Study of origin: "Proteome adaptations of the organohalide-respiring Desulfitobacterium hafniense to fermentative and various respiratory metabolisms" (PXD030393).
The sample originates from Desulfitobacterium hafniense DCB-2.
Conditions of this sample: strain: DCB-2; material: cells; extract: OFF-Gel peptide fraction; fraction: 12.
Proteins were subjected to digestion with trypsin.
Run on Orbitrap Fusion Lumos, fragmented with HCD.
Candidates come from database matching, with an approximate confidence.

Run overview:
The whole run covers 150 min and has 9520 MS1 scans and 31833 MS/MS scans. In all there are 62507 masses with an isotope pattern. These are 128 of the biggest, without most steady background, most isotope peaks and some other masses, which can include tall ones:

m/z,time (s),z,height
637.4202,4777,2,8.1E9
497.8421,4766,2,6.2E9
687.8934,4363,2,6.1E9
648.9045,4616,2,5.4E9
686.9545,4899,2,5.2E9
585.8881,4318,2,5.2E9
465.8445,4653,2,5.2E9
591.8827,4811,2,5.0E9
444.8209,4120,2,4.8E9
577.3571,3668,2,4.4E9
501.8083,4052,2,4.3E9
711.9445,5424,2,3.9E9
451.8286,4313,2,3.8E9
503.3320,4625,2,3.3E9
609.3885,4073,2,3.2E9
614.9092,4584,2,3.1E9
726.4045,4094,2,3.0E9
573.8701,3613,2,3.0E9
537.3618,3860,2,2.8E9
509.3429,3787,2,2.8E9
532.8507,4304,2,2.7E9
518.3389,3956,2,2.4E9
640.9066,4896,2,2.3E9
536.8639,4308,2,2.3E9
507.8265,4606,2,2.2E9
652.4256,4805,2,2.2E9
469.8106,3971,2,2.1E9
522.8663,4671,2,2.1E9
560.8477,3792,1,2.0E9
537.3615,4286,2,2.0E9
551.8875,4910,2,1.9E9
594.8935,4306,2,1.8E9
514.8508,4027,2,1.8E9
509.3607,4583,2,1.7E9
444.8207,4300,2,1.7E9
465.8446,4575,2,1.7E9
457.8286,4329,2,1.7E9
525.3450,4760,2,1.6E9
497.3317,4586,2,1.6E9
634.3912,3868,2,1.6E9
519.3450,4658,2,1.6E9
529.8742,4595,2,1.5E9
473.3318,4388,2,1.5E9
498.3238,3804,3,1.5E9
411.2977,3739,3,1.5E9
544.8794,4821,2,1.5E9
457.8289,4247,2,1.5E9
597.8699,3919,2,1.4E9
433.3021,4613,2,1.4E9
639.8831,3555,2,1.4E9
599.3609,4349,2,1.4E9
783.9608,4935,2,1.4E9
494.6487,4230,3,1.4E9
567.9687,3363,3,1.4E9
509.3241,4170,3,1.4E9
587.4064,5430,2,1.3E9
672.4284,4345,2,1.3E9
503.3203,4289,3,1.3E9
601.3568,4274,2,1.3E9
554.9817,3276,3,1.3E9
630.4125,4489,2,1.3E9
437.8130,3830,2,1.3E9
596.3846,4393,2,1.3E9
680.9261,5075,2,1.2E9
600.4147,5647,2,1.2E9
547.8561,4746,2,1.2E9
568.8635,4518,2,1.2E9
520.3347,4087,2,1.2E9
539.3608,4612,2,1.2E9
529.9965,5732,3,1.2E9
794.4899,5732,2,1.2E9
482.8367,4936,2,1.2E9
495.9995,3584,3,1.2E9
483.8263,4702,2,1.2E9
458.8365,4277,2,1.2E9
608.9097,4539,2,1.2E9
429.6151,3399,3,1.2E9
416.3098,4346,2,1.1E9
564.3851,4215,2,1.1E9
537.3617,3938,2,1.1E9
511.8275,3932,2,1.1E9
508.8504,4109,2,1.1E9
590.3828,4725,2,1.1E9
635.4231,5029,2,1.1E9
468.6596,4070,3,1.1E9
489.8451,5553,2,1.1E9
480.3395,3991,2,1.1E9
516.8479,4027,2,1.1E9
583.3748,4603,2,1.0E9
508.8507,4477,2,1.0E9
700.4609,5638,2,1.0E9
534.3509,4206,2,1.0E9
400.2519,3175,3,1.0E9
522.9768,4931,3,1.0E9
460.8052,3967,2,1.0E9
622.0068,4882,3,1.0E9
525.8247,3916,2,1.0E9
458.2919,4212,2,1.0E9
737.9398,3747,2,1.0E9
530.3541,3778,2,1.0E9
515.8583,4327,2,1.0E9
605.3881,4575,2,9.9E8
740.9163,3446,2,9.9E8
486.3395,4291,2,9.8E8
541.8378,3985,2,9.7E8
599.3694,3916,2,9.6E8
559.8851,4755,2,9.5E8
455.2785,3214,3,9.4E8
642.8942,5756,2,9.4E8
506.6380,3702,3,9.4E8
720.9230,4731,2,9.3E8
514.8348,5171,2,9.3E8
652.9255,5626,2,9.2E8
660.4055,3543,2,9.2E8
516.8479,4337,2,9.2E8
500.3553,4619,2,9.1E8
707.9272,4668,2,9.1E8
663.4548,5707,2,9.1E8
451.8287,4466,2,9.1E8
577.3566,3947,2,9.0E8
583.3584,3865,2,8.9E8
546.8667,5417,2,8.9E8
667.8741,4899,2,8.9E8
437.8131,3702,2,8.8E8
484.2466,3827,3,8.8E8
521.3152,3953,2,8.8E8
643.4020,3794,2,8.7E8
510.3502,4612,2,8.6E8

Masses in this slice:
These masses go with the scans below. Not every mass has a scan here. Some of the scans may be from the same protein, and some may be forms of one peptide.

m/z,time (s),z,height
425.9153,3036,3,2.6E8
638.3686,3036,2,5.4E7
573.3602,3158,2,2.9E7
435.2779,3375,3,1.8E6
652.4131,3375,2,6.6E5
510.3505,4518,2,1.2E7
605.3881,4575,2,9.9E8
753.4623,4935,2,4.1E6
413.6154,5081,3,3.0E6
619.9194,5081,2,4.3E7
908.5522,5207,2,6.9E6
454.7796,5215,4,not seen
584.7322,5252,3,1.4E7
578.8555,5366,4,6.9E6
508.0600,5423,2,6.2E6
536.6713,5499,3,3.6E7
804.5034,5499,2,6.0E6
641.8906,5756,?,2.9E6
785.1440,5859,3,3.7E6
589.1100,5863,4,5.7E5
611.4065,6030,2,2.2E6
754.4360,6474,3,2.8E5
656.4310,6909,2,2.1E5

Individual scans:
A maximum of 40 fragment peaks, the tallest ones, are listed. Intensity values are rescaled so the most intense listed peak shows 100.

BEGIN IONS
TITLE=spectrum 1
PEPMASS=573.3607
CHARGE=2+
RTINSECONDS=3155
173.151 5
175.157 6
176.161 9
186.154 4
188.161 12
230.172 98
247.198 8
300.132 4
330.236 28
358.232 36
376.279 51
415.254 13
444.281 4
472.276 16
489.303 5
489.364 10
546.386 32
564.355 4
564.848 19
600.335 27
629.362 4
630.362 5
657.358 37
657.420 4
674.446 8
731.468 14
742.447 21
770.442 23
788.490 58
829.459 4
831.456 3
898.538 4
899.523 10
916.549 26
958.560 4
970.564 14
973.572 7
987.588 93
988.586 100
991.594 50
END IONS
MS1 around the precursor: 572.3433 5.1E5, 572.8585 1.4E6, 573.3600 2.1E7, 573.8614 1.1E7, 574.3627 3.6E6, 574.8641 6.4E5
Shortlist:
1. [TMT6plex]-QGGQGIK[TMT6plex] | 99%
From: Small ribosomal subunit protein uS3 (rpsC, B8G1X2)
Fragment assignments:
* 230.172 = cleaved tag
* 300.132 = internal GGQG
* 330.236 = a1
* 358.232 = b1
* 376.279 = y1
* 415.254 = b2
* 444.281 = a3
* 472.276 = b3
* 489.364 = y2
* 546.386 = y3
* 564.355 = prec-H2O^2
* 564.848 = prec-NH3^2
* 600.335 = b4
* 629.362 = a5
* 657.358 = b5
* 657.420 = y4-NH3
* 674.446 = y4
* 731.468 = y5
* 742.447 = a6
* 770.442 = b6
* 788.490 = y6

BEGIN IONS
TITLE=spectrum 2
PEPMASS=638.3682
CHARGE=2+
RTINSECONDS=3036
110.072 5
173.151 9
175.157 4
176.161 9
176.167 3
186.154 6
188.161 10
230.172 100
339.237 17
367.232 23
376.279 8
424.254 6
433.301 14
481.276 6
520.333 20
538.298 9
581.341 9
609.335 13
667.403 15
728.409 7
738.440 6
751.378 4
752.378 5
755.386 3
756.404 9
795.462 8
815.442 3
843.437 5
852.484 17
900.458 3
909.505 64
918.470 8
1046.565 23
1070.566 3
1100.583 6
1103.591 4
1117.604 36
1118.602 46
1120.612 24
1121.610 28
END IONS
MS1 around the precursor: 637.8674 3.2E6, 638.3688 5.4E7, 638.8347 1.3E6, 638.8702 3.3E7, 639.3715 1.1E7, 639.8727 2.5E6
Shortlist:
1. [TMT6plex]-HGGGAFSGK[TMT6plex] | 99%
From: S-adenosylmethionine synthase (metK, B8FSB9)
Fragment assignments:
* 110.072 = immonium H
* 230.172 = cleaved tag
* 339.237 = a1
* 367.232 = b1
* 376.279 = y1
* 424.254 = b2
* 433.301 = y2
* 481.276 = b3
* 520.333 = y3
* 538.298 = b4
* 581.341 = a5
* 609.335 = b5
* 667.403 = y4
* 728.409 = a6
* 738.440 = y5
* 756.404 = b6
* 795.462 = y6
* 815.442 = a7
* 843.437 = b7
* 852.484 = y7
* 900.458 = b8
* 909.505 = y8

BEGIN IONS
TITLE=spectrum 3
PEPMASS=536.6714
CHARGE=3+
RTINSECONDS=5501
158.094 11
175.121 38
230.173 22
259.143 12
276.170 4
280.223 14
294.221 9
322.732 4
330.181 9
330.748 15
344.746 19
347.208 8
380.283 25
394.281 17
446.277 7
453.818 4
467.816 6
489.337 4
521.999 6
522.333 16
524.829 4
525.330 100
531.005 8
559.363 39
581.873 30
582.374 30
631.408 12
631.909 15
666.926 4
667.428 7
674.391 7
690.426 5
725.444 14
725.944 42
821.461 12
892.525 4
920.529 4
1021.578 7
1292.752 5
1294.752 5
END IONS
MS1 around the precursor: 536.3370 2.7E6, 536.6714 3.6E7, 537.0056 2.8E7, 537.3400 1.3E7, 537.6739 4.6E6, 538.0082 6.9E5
Shortlist:
1. [TMT6plex]-K[TMT6plex]TVFDLVATR | 99%
From: Molybdopterin molybdenumtransferase (Dhaf_2761, B8FWH4)
Fragment assignments:
* 158.094 = y1-NH3
* 175.121 = y1
* 230.173 = cleaved tag
* 259.143 = y2-NH3
* 276.170 = y2
* 294.221 = b1^2
* 330.181 = y3-NH3
* 344.746 = b2^2
* 347.208 = y3
* 394.281 = b3^2
* 446.277 = y4
* 467.816 = b4^2
* 525.330 = b5^2
* 559.363 = y5
* 581.873 = b6^2
* 582.374 = b6^2 isotope
* 631.408 = b7^2
* 631.909 = b7^2 isotope
* 666.926 = b8^2
* 667.428 = b8^2 isotope
* 674.391 = y6
* 821.461 = y7
* 920.529 = y8
* 1021.578 = y9

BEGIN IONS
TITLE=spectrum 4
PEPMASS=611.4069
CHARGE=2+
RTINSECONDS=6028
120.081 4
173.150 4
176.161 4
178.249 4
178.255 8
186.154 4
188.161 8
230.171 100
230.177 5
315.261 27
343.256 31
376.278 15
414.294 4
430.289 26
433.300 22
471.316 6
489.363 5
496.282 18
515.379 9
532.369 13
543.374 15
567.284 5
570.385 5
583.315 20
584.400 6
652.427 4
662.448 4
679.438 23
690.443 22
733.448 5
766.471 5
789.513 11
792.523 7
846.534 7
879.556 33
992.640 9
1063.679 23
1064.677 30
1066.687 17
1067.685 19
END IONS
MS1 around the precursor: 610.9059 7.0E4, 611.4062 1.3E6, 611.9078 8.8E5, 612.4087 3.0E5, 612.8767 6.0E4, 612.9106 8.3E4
Shortlist:
1. [TMT6plex]-ISIFVGK[TMT6plex] | 99%
From: Tripartite ATP-independent periplasmic transporter DctQ component (Dhaf_1242, B8G184)
Fragment assignments:
* 120.081 = immonium F
* 230.171 = cleaved tag
* 315.261 = a1
* 343.256 = b1
* 376.278 = y1
* 430.289 = b2
* 433.300 = y2
* 515.379 = a3
* 532.369 = y3
* 543.374 = b3
* 662.448 = a4
* 679.438 = y4
* 690.443 = b4
* 789.513 = b5
* 792.523 = y5
* 846.534 = b6
* 879.556 = y6

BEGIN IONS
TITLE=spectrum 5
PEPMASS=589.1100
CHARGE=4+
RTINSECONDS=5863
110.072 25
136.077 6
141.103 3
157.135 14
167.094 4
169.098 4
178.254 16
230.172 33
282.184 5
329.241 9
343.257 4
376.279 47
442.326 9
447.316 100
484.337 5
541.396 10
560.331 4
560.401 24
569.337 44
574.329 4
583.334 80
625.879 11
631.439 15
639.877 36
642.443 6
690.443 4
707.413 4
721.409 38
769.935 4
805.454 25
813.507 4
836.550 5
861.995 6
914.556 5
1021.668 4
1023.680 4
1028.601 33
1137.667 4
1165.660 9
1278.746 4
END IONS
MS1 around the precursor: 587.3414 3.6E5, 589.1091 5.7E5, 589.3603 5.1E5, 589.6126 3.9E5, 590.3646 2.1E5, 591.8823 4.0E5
Shortlist:
1. [TMT6plex]-VIVTGGGTGGHIYPALAIAK[TMT6plex] | 99%
From: UDP-N-acetylglucosamine--N-acetylmuramyl-(pentapeptide) pyrophosphoryl-undecaprenol N-acetylglucosamine transferase (murG, Q24TE6)
Fragment assignments:
* 110.072 = immonium H
* 136.077 = immonium Y
* 141.103 = internal PA-CO
* 169.098 = internal PA
* 230.172 = cleaved tag
* 282.184 = internal PAL
* 329.241 = b1
* 376.279 = y1
* 442.326 = b2
* 447.316 = y2
* 541.396 = b3
* 560.401 = y3
* 574.329 = b11-H2O^2
* 583.334 = b11^2
* 631.439 = y4
* 639.877 = b12^2
* 642.443 = b4
* 721.409 = b13^2
* 769.935 = b14^2
* 805.454 = b15^2
* 813.507 = b7
* 861.995 = b16^2
* 914.556 = b8
* 1028.601 = b10
* 1137.667 = a11
* 1165.660 = b11
* 1278.746 = b12

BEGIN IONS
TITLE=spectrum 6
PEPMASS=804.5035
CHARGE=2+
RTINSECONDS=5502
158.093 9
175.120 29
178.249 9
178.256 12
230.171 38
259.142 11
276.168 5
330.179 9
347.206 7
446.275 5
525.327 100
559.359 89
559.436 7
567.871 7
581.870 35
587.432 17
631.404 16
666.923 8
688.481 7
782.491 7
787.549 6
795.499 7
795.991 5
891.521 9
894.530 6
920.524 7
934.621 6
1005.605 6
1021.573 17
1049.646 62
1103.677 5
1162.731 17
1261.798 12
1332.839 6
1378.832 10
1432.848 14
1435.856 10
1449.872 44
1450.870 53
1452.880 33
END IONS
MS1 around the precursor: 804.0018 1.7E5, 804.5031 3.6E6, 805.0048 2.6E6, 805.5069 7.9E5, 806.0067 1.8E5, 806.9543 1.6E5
Same neutral mass as scan 3, in a different charge state and at about the same time. Recurring here: that scan's b8^2, y1, y2, y3, y4, y5, y8 and y9.
Shortlist:
1. [TMT6plex]-K[TMT6plex]TVFDLVATR | 99%
From: Molybdopterin molybdenumtransferase (Dhaf_2761, B8FWH4)
Fragment assignments:
* 158.093 = y1-NH3
* 175.120 = y1
* 230.171 = cleaved tag
* 259.142 = y2-NH3
* 276.168 = y2
* 330.179 = y3-NH3
* 347.206 = y3
* 446.275 = y4
* 525.327 = b5^2
* 559.359 = y5
* 559.436 = a1
* 581.870 = b6^2
* 587.432 = b1
* 631.404 = b7^2
* 666.923 = b8^2
* 688.481 = b2
* 787.549 = b3
* 795.499 = prec-H2O^2
* 795.991 = prec-NH3^2
* 920.524 = y8
* 934.621 = b4
* 1021.573 = y9
* 1049.646 = b5
* 1162.731 = b6
* 1261.798 = b7
* 1332.839 = b8

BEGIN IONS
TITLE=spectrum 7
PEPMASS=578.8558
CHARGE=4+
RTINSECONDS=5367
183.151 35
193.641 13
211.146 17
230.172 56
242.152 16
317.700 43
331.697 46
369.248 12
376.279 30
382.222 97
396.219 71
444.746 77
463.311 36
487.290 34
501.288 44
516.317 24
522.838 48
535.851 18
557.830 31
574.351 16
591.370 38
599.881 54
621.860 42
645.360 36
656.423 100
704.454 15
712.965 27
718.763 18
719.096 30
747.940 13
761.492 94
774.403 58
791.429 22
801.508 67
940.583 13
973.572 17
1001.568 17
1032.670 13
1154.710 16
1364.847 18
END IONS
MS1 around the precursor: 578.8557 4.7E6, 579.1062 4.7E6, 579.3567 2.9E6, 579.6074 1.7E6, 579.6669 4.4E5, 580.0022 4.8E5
Shortlist:
1. [TMT6plex]-RFEEPILQIRPLQSK[TMT6plex] | 99%
From: Molybdopterin molybdenumtransferase (Dhaf_2761, B8FWH4)
Fragment assignments:
* 183.151 = internal PI-CO
* 193.641 = b1^2
* 211.146 = internal PI
* 230.172 = cleaved tag
* 242.152 = internal LQ
* 331.697 = b3^2
* 376.279 = y1
* 396.219 = b4^2
* 444.746 = b5^2
* 463.311 = y2
* 501.288 = b6^2
* 516.317 = b2-NH3
* 535.851 = y7^2
* 557.830 = b7^2
* 574.351 = prec-H2O^4
* 591.370 = y3
* 599.881 = y8^2
* 621.860 = b8^2
* 645.360 = b3-NH3
* 656.423 = y9^2
* 704.454 = y4
* 712.965 = y10^2
* 747.940 = b10-NH3^2
* 761.492 = y11^2
* 774.403 = b4-NH3
* 791.429 = b4
* 801.508 = y5
* 940.583 = y6-NH3
* 973.572 = a6
* 1001.568 = b6

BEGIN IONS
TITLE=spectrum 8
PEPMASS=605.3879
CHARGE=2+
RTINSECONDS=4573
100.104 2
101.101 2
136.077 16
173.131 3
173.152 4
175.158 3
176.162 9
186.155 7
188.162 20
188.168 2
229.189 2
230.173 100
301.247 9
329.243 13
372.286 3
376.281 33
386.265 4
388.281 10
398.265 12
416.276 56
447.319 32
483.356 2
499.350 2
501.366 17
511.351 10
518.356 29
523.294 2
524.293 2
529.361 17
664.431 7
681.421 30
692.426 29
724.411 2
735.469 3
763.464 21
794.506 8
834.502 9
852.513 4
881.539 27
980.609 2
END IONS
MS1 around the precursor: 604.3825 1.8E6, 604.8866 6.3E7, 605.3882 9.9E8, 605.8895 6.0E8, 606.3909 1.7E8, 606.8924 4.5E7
Shortlist:
1. [TMT6plex]-VSIYAAK[TMT6plex] | 99%
From: Small ribosomal subunit protein uS3 (rpsC, B8G1X2)
Fragment assignments:
* 136.077 = immonium Y
* 230.173 = cleaved tag
* 301.247 = a1
* 329.243 = b1
* 376.281 = y1
* 388.281 = a2
* 398.265 = b2-H2O
* 416.276 = b2
* 447.319 = y2
* 501.366 = a3
* 511.351 = b3-H2O
* 518.356 = y3
* 529.361 = b3
* 664.431 = a4
* 681.421 = y4
* 692.426 = b4
* 735.469 = a5
* 763.464 = b5
* 794.506 = y5
* 834.502 = b6
* 881.539 = y6

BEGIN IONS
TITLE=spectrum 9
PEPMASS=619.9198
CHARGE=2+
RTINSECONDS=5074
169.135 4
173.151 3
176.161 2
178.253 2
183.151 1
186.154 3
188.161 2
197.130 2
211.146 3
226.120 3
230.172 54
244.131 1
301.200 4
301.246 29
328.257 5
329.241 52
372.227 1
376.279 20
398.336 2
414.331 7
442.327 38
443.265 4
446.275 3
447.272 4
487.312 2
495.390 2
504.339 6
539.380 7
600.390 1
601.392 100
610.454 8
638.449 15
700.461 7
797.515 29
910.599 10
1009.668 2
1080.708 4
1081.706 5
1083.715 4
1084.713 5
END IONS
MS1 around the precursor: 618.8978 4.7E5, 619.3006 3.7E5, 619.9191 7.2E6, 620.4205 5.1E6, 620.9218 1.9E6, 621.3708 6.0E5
Shortlist:
1. [TMT6plex]-VLPVPQK[TMT6plex] | 99%
From: Beta-casein (CSN2, P02666, Bos taurus), a common contaminant
Fragment assignments:
* 169.135 = internal PV-CO
* 183.151 = internal LP-CO
* 197.130 = internal PV
* 211.146 = internal LP
* 226.120 = internal PQ
* 230.172 = cleaved tag
* 301.246 = a1
* 329.241 = b1
* 376.279 = y1
* 414.331 = a2
* 442.327 = b2
* 487.312 = y2-NH3
* 504.339 = y2
* 539.380 = b3
* 601.392 = y3
* 610.454 = a4
* 638.449 = b4
* 700.461 = y4
* 797.515 = y5
* 910.599 = y6

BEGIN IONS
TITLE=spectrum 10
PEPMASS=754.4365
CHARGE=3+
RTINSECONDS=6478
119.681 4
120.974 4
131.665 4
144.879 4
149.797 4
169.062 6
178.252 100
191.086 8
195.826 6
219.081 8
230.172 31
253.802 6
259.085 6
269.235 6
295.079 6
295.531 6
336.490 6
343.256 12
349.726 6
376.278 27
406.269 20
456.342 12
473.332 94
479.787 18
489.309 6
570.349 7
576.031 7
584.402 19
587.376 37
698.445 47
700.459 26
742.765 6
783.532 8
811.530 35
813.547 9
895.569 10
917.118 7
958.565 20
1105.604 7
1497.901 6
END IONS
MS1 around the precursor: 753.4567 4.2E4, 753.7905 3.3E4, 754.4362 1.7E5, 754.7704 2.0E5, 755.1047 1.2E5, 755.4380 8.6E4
Shortlist:
1. [TMT6plex]-ILQNLM[Oxidation]M[Oxidation]ASGQIINPK[TMT6plex] | 99%
From: ATPase (Dhaf_0055, B8FY19)
Fragment assignments:
* 191.086 = internal M[Oxidation]A-CO
* 219.081 = internal M[Oxidation]A
* 230.172 = cleaved tag
* 295.079 = internal M[Oxidation]M[Oxidation]
* 343.256 = b1
* 376.278 = y1
* 456.342 = b2
* 473.332 = y2
* 570.349 = y3-NH3
* 584.402 = b3
* 587.376 = y3
* 698.445 = b4
* 700.459 = y4
* 783.532 = a5
* 811.530 = b5
* 813.547 = y5
* 958.565 = b6
* 1105.604 = b7

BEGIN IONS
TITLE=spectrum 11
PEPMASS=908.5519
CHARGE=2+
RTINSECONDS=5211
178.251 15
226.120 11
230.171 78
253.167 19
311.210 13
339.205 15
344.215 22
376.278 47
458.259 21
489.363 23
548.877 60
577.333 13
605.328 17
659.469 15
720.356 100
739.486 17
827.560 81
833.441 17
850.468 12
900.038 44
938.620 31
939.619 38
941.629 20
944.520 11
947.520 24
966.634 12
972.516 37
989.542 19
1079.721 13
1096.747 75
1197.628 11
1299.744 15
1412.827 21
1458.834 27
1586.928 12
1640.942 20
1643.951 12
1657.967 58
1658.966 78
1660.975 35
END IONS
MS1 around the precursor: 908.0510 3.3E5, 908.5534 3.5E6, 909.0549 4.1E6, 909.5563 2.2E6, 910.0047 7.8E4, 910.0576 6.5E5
Shortlist:
1. [TMT6plex]-NNFDLRPAGIIK[TMT6plex] | 99%
From: S-adenosylmethionine synthase (metK, B8FSB9)
Fragment assignments:
* 226.120 = internal PAG
* 230.171 = cleaved tag
* 339.205 = internal PAGI
* 344.215 = b1
* 376.278 = y1
* 458.259 = b2
* 489.363 = y2
* 548.877 = y8^2
* 577.333 = a3
* 605.328 = b3
* 659.469 = y4
* 720.356 = b4
* 827.560 = y6
* 833.441 = b5
* 900.038 = prec-NH3^2
* 966.634 = y7-NH3
* 972.516 = b6-NH3
* 989.542 = b6
* 1079.721 = y8-NH3
* 1096.747 = y8
* 1197.628 = b9-NH3

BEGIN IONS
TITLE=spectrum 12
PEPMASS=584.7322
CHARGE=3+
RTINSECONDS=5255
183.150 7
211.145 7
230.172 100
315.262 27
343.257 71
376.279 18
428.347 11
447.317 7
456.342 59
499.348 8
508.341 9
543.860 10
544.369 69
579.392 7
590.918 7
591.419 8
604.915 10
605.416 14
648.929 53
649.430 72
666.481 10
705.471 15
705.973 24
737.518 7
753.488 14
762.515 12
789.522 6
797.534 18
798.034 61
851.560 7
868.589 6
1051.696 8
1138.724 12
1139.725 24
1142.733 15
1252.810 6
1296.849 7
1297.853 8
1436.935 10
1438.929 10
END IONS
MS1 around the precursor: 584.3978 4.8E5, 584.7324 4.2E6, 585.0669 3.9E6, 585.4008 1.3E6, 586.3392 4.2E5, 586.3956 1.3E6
Shortlist:
1. [TMT6plex]-LLPLANK[TMT6plex]PAK[TMT6plex] | 99%
From: Uncharacterized protein (Dhaf_2465, B8FU79)
Fragment assignments:
* 183.150 = internal LP-CO
* 211.145 = internal LP
* 230.172 = cleaved tag
* 315.262 = a1
* 343.257 = b1
* 376.279 = y1
* 428.347 = a2
* 447.317 = y2
* 456.342 = b2
* 508.341 = y5^2
* 543.860 = y6^2
* 544.369 = y3
* 604.915 = b7^2
* 605.416 = b7^2 isotope
* 648.929 = y8^2
* 649.430 = y8^2 isotope
* 666.481 = b4
* 705.471 = y9^2
* 705.973 = y9^2 isotope
* 737.518 = b5
* 753.488 = internal PLANK[TMT6plex]
* 851.560 = b6
* 1296.849 = y8
* 1297.853 = y8 isotope

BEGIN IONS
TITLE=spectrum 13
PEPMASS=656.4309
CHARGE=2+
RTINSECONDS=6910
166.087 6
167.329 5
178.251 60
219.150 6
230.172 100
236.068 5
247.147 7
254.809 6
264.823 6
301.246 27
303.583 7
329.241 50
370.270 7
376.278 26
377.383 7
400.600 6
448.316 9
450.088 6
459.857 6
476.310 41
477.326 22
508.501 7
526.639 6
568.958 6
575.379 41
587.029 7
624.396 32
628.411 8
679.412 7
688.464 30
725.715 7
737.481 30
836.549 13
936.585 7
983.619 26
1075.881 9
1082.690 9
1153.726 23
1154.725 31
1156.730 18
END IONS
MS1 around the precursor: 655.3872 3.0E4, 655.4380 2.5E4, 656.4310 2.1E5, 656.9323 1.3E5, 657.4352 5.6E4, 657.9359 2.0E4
Shortlist:
1. [TMT6plex]-VFVLFTK[TMT6plex] | 99%
From: Tripartite ATP-independent periplasmic transporter DctQ component (Dhaf_1242, B8G184)
Fragment assignments:
* 219.150 = internal FV-CO
* 230.172 = cleaved tag
* 247.147 = internal FV
* 301.246 = a1
* 329.241 = b1
* 376.278 = y1
* 448.316 = a2
* 476.310 = b2
* 477.326 = y2
* 575.379 = b3
* 624.396 = y3
* 688.464 = b4
* 737.481 = y4
* 836.549 = y5
* 936.585 = b6
* 983.619 = y6

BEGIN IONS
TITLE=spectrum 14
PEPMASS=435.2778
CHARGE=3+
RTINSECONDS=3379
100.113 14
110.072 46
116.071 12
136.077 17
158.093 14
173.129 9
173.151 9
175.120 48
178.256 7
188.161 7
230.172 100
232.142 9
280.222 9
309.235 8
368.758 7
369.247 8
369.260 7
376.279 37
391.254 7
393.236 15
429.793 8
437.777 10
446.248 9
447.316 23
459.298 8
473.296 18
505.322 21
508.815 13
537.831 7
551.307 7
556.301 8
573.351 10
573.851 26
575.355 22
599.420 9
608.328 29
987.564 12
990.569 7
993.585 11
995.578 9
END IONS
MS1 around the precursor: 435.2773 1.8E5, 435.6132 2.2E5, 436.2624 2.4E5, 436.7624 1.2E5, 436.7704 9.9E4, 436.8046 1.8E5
Shortlist:
1. [TMT6plex]-TDK[TMT6plex]AAALR | 98%
From: S-adenosylmethionine synthase (metK, B8FSB9)
Fragment assignments:
* 158.093 = y1-NH3
* 175.120 = y1
* 230.172 = cleaved tag
* 429.793 = y6^2
* 437.777 = b4^2
* 446.248 = b2
* 473.296 = b5^2
* 508.815 = b6^2

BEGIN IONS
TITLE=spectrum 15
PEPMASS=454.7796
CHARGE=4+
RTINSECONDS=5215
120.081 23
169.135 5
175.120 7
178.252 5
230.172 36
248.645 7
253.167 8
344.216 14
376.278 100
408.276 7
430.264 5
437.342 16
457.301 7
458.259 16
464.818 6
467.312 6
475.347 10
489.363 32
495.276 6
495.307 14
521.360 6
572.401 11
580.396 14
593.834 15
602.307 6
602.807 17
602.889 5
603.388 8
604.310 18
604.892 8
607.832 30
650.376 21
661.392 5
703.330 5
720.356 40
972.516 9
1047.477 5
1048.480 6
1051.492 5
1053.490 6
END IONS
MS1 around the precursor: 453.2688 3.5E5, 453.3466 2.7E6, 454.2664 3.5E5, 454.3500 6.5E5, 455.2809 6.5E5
The same neutral mass as scan 11, at another charge and at about the same time. Recurring here: that scan's b1, b2, b4, y1 and y2.
Shortlist:
1. [TMT6plex]-NNFDLRPAGIIK[TMT6plex] | 99%
From: S-adenosylmethionine synthase (metK, B8FSB9)
Fragment assignments:
* 120.081 = immonium F
* 230.172 = cleaved tag
* 344.216 = b1
* 376.278 = y1
* 430.264 = a2
* 458.259 = b2
* 489.363 = y2
* 495.276 = b6^2
* 607.832 = b9^2
* 703.330 = b4-NH3
* 720.356 = b4
* 972.516 = b6-NH3

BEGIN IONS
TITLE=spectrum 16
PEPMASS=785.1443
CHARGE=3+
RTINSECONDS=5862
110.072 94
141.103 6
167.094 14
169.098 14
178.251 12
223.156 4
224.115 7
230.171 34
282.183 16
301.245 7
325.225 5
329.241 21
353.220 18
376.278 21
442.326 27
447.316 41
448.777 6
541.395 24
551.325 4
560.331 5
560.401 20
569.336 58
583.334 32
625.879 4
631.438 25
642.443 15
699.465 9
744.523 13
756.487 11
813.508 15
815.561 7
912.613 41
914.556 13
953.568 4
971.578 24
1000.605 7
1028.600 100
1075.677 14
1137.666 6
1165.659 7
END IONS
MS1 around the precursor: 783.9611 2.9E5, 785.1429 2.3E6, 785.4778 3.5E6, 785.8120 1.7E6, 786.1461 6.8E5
Same neutral mass as scan 5, at another charge and at about the same time. Shared peaks include scan 5's b8, b10, b11, b11^2, y1, y2, y3 and y4.
Shortlist:
1. [TMT6plex]-VIVTGGGTGGHIYPALAIAK[TMT6plex] | 99%
From: UDP-N-acetylglucosamine--N-acetylmuramyl-(pentapeptide) pyrophosphoryl-undecaprenol N-acetylglucosamine transferase (murG, Q24TE6)
Fragment assignments:
* 110.072 = immonium H
* 141.103 = internal PA-CO
* 169.098 = internal PA
* 230.171 = cleaved tag
* 282.183 = internal PAL
* 301.245 = a1
* 329.241 = b1
* 353.220 = internal PALA
* 376.278 = y1
* 442.326 = b2
* 447.316 = y2
* 541.395 = b3
* 560.401 = y3
* 583.334 = b11^2
* 631.438 = y4
* 642.443 = b4
* 699.465 = b5
* 744.523 = y5
* 756.487 = b6
* 813.508 = b7
* 815.561 = y6
* 912.613 = y7
* 914.556 = b8
* 953.568 = b9-H2O
* 971.578 = b9
* 1000.605 = a10
* 1028.600 = b10
* 1075.677 = y8
* 1137.666 = a11
* 1165.659 = b11

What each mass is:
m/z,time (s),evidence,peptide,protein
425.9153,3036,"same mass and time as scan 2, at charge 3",[TMT6plex]-HGGGAFSGK[TMT6plex],metK
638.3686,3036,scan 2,[TMT6plex]-HGGGAFSGK[TMT6plex],metK
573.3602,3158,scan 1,[TMT6plex]-QGGQGIK[TMT6plex],rpsC
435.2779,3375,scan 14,[TMT6plex]-TDK[TMT6plex]AAALR,metK
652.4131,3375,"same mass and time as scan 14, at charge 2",[TMT6plex]-TDK[TMT6plex]AAALR,metK
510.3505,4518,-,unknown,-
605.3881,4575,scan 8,[TMT6plex]-VSIYAAK[TMT6plex],rpsC
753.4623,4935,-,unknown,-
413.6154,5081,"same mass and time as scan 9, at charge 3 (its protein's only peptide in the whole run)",[TMT6plex]-VLPVPQK[TMT6plex],"CSN2 of Bos taurus, a contaminant (rests on one peptide)"
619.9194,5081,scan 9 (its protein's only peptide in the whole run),[TMT6plex]-VLPVPQK[TMT6plex],"CSN2 of Bos taurus, a contaminant (rests on one peptide)"
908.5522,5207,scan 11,[TMT6plex]-NNFDLRPAGIIK[TMT6plex],metK
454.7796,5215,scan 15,[TMT6plex]-NNFDLRPAGIIK[TMT6plex],metK
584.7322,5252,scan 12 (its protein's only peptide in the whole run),[TMT6plex]-LLPLANK[TMT6plex]PAK[TMT6plex],Uncharacterized protein (B8FU79) (rests on one peptide)
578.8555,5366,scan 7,[TMT6plex]-RFEEPILQIRPLQSK[TMT6plex],Molybdopterin molybdenumtransferase (B8FWH4)
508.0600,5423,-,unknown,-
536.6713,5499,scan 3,[TMT6plex]-K[TMT6plex]TVFDLVATR,Molybdopterin molybdenumtransferase (B8FWH4)
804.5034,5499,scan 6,[TMT6plex]-K[TMT6plex]TVFDLVATR,Molybdopterin molybdenumtransferase (B8FWH4)
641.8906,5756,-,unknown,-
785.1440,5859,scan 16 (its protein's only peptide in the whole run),[TMT6plex]-VIVTGGGTGGHIYPALAIAK[TMT6plex],murG (rests on one peptide)
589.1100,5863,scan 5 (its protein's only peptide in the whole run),[TMT6plex]-VIVTGGGTGGHIYPALAIAK[TMT6plex],murG (rests on one peptide)
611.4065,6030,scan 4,[TMT6plex]-ISIFVGK[TMT6plex],Tripartite ATP-independent periplasmic transporter DctQ component (B8G184)
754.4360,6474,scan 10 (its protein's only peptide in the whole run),[TMT6plex]-ILQNLM[Oxidation]M[Oxidation]ASGQIINPK[TMT6plex],ATPase (B8FY19) (rests on one peptide)
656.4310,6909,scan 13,[TMT6plex]-VFVLFTK[TMT6plex],Tripartite ATP-independent periplasmic transporter DctQ component (B8G184)

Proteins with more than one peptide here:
- Scans 1 and 8: 2 peptides of Small ribosomal subunit protein uS3 (rpsC, B8G1X2). These scans cover residues 65-71 and 143-149 of its 219 residues.
- Scans 2, 11, 14 and 15: 3 peptides of S-adenosylmethionine synthase (metK, B8FSB9). These scans cover residues 269-277, 343-354 and 384-391 of its 396 residues.
- Scans 3, 6 and 7: 2 peptides of Molybdopterin molybdenumtransferase (Dhaf_2761, B8FWH4). These scans cover residues 158-172 and 295-304 of its 340 residues.
- Scans 4 and 13: 2 peptides of Tripartite ATP-independent periplasmic transporter DctQ component (Dhaf_1242, B8G184). These scans cover residues 45-51 and 191-197 of its 201 residues.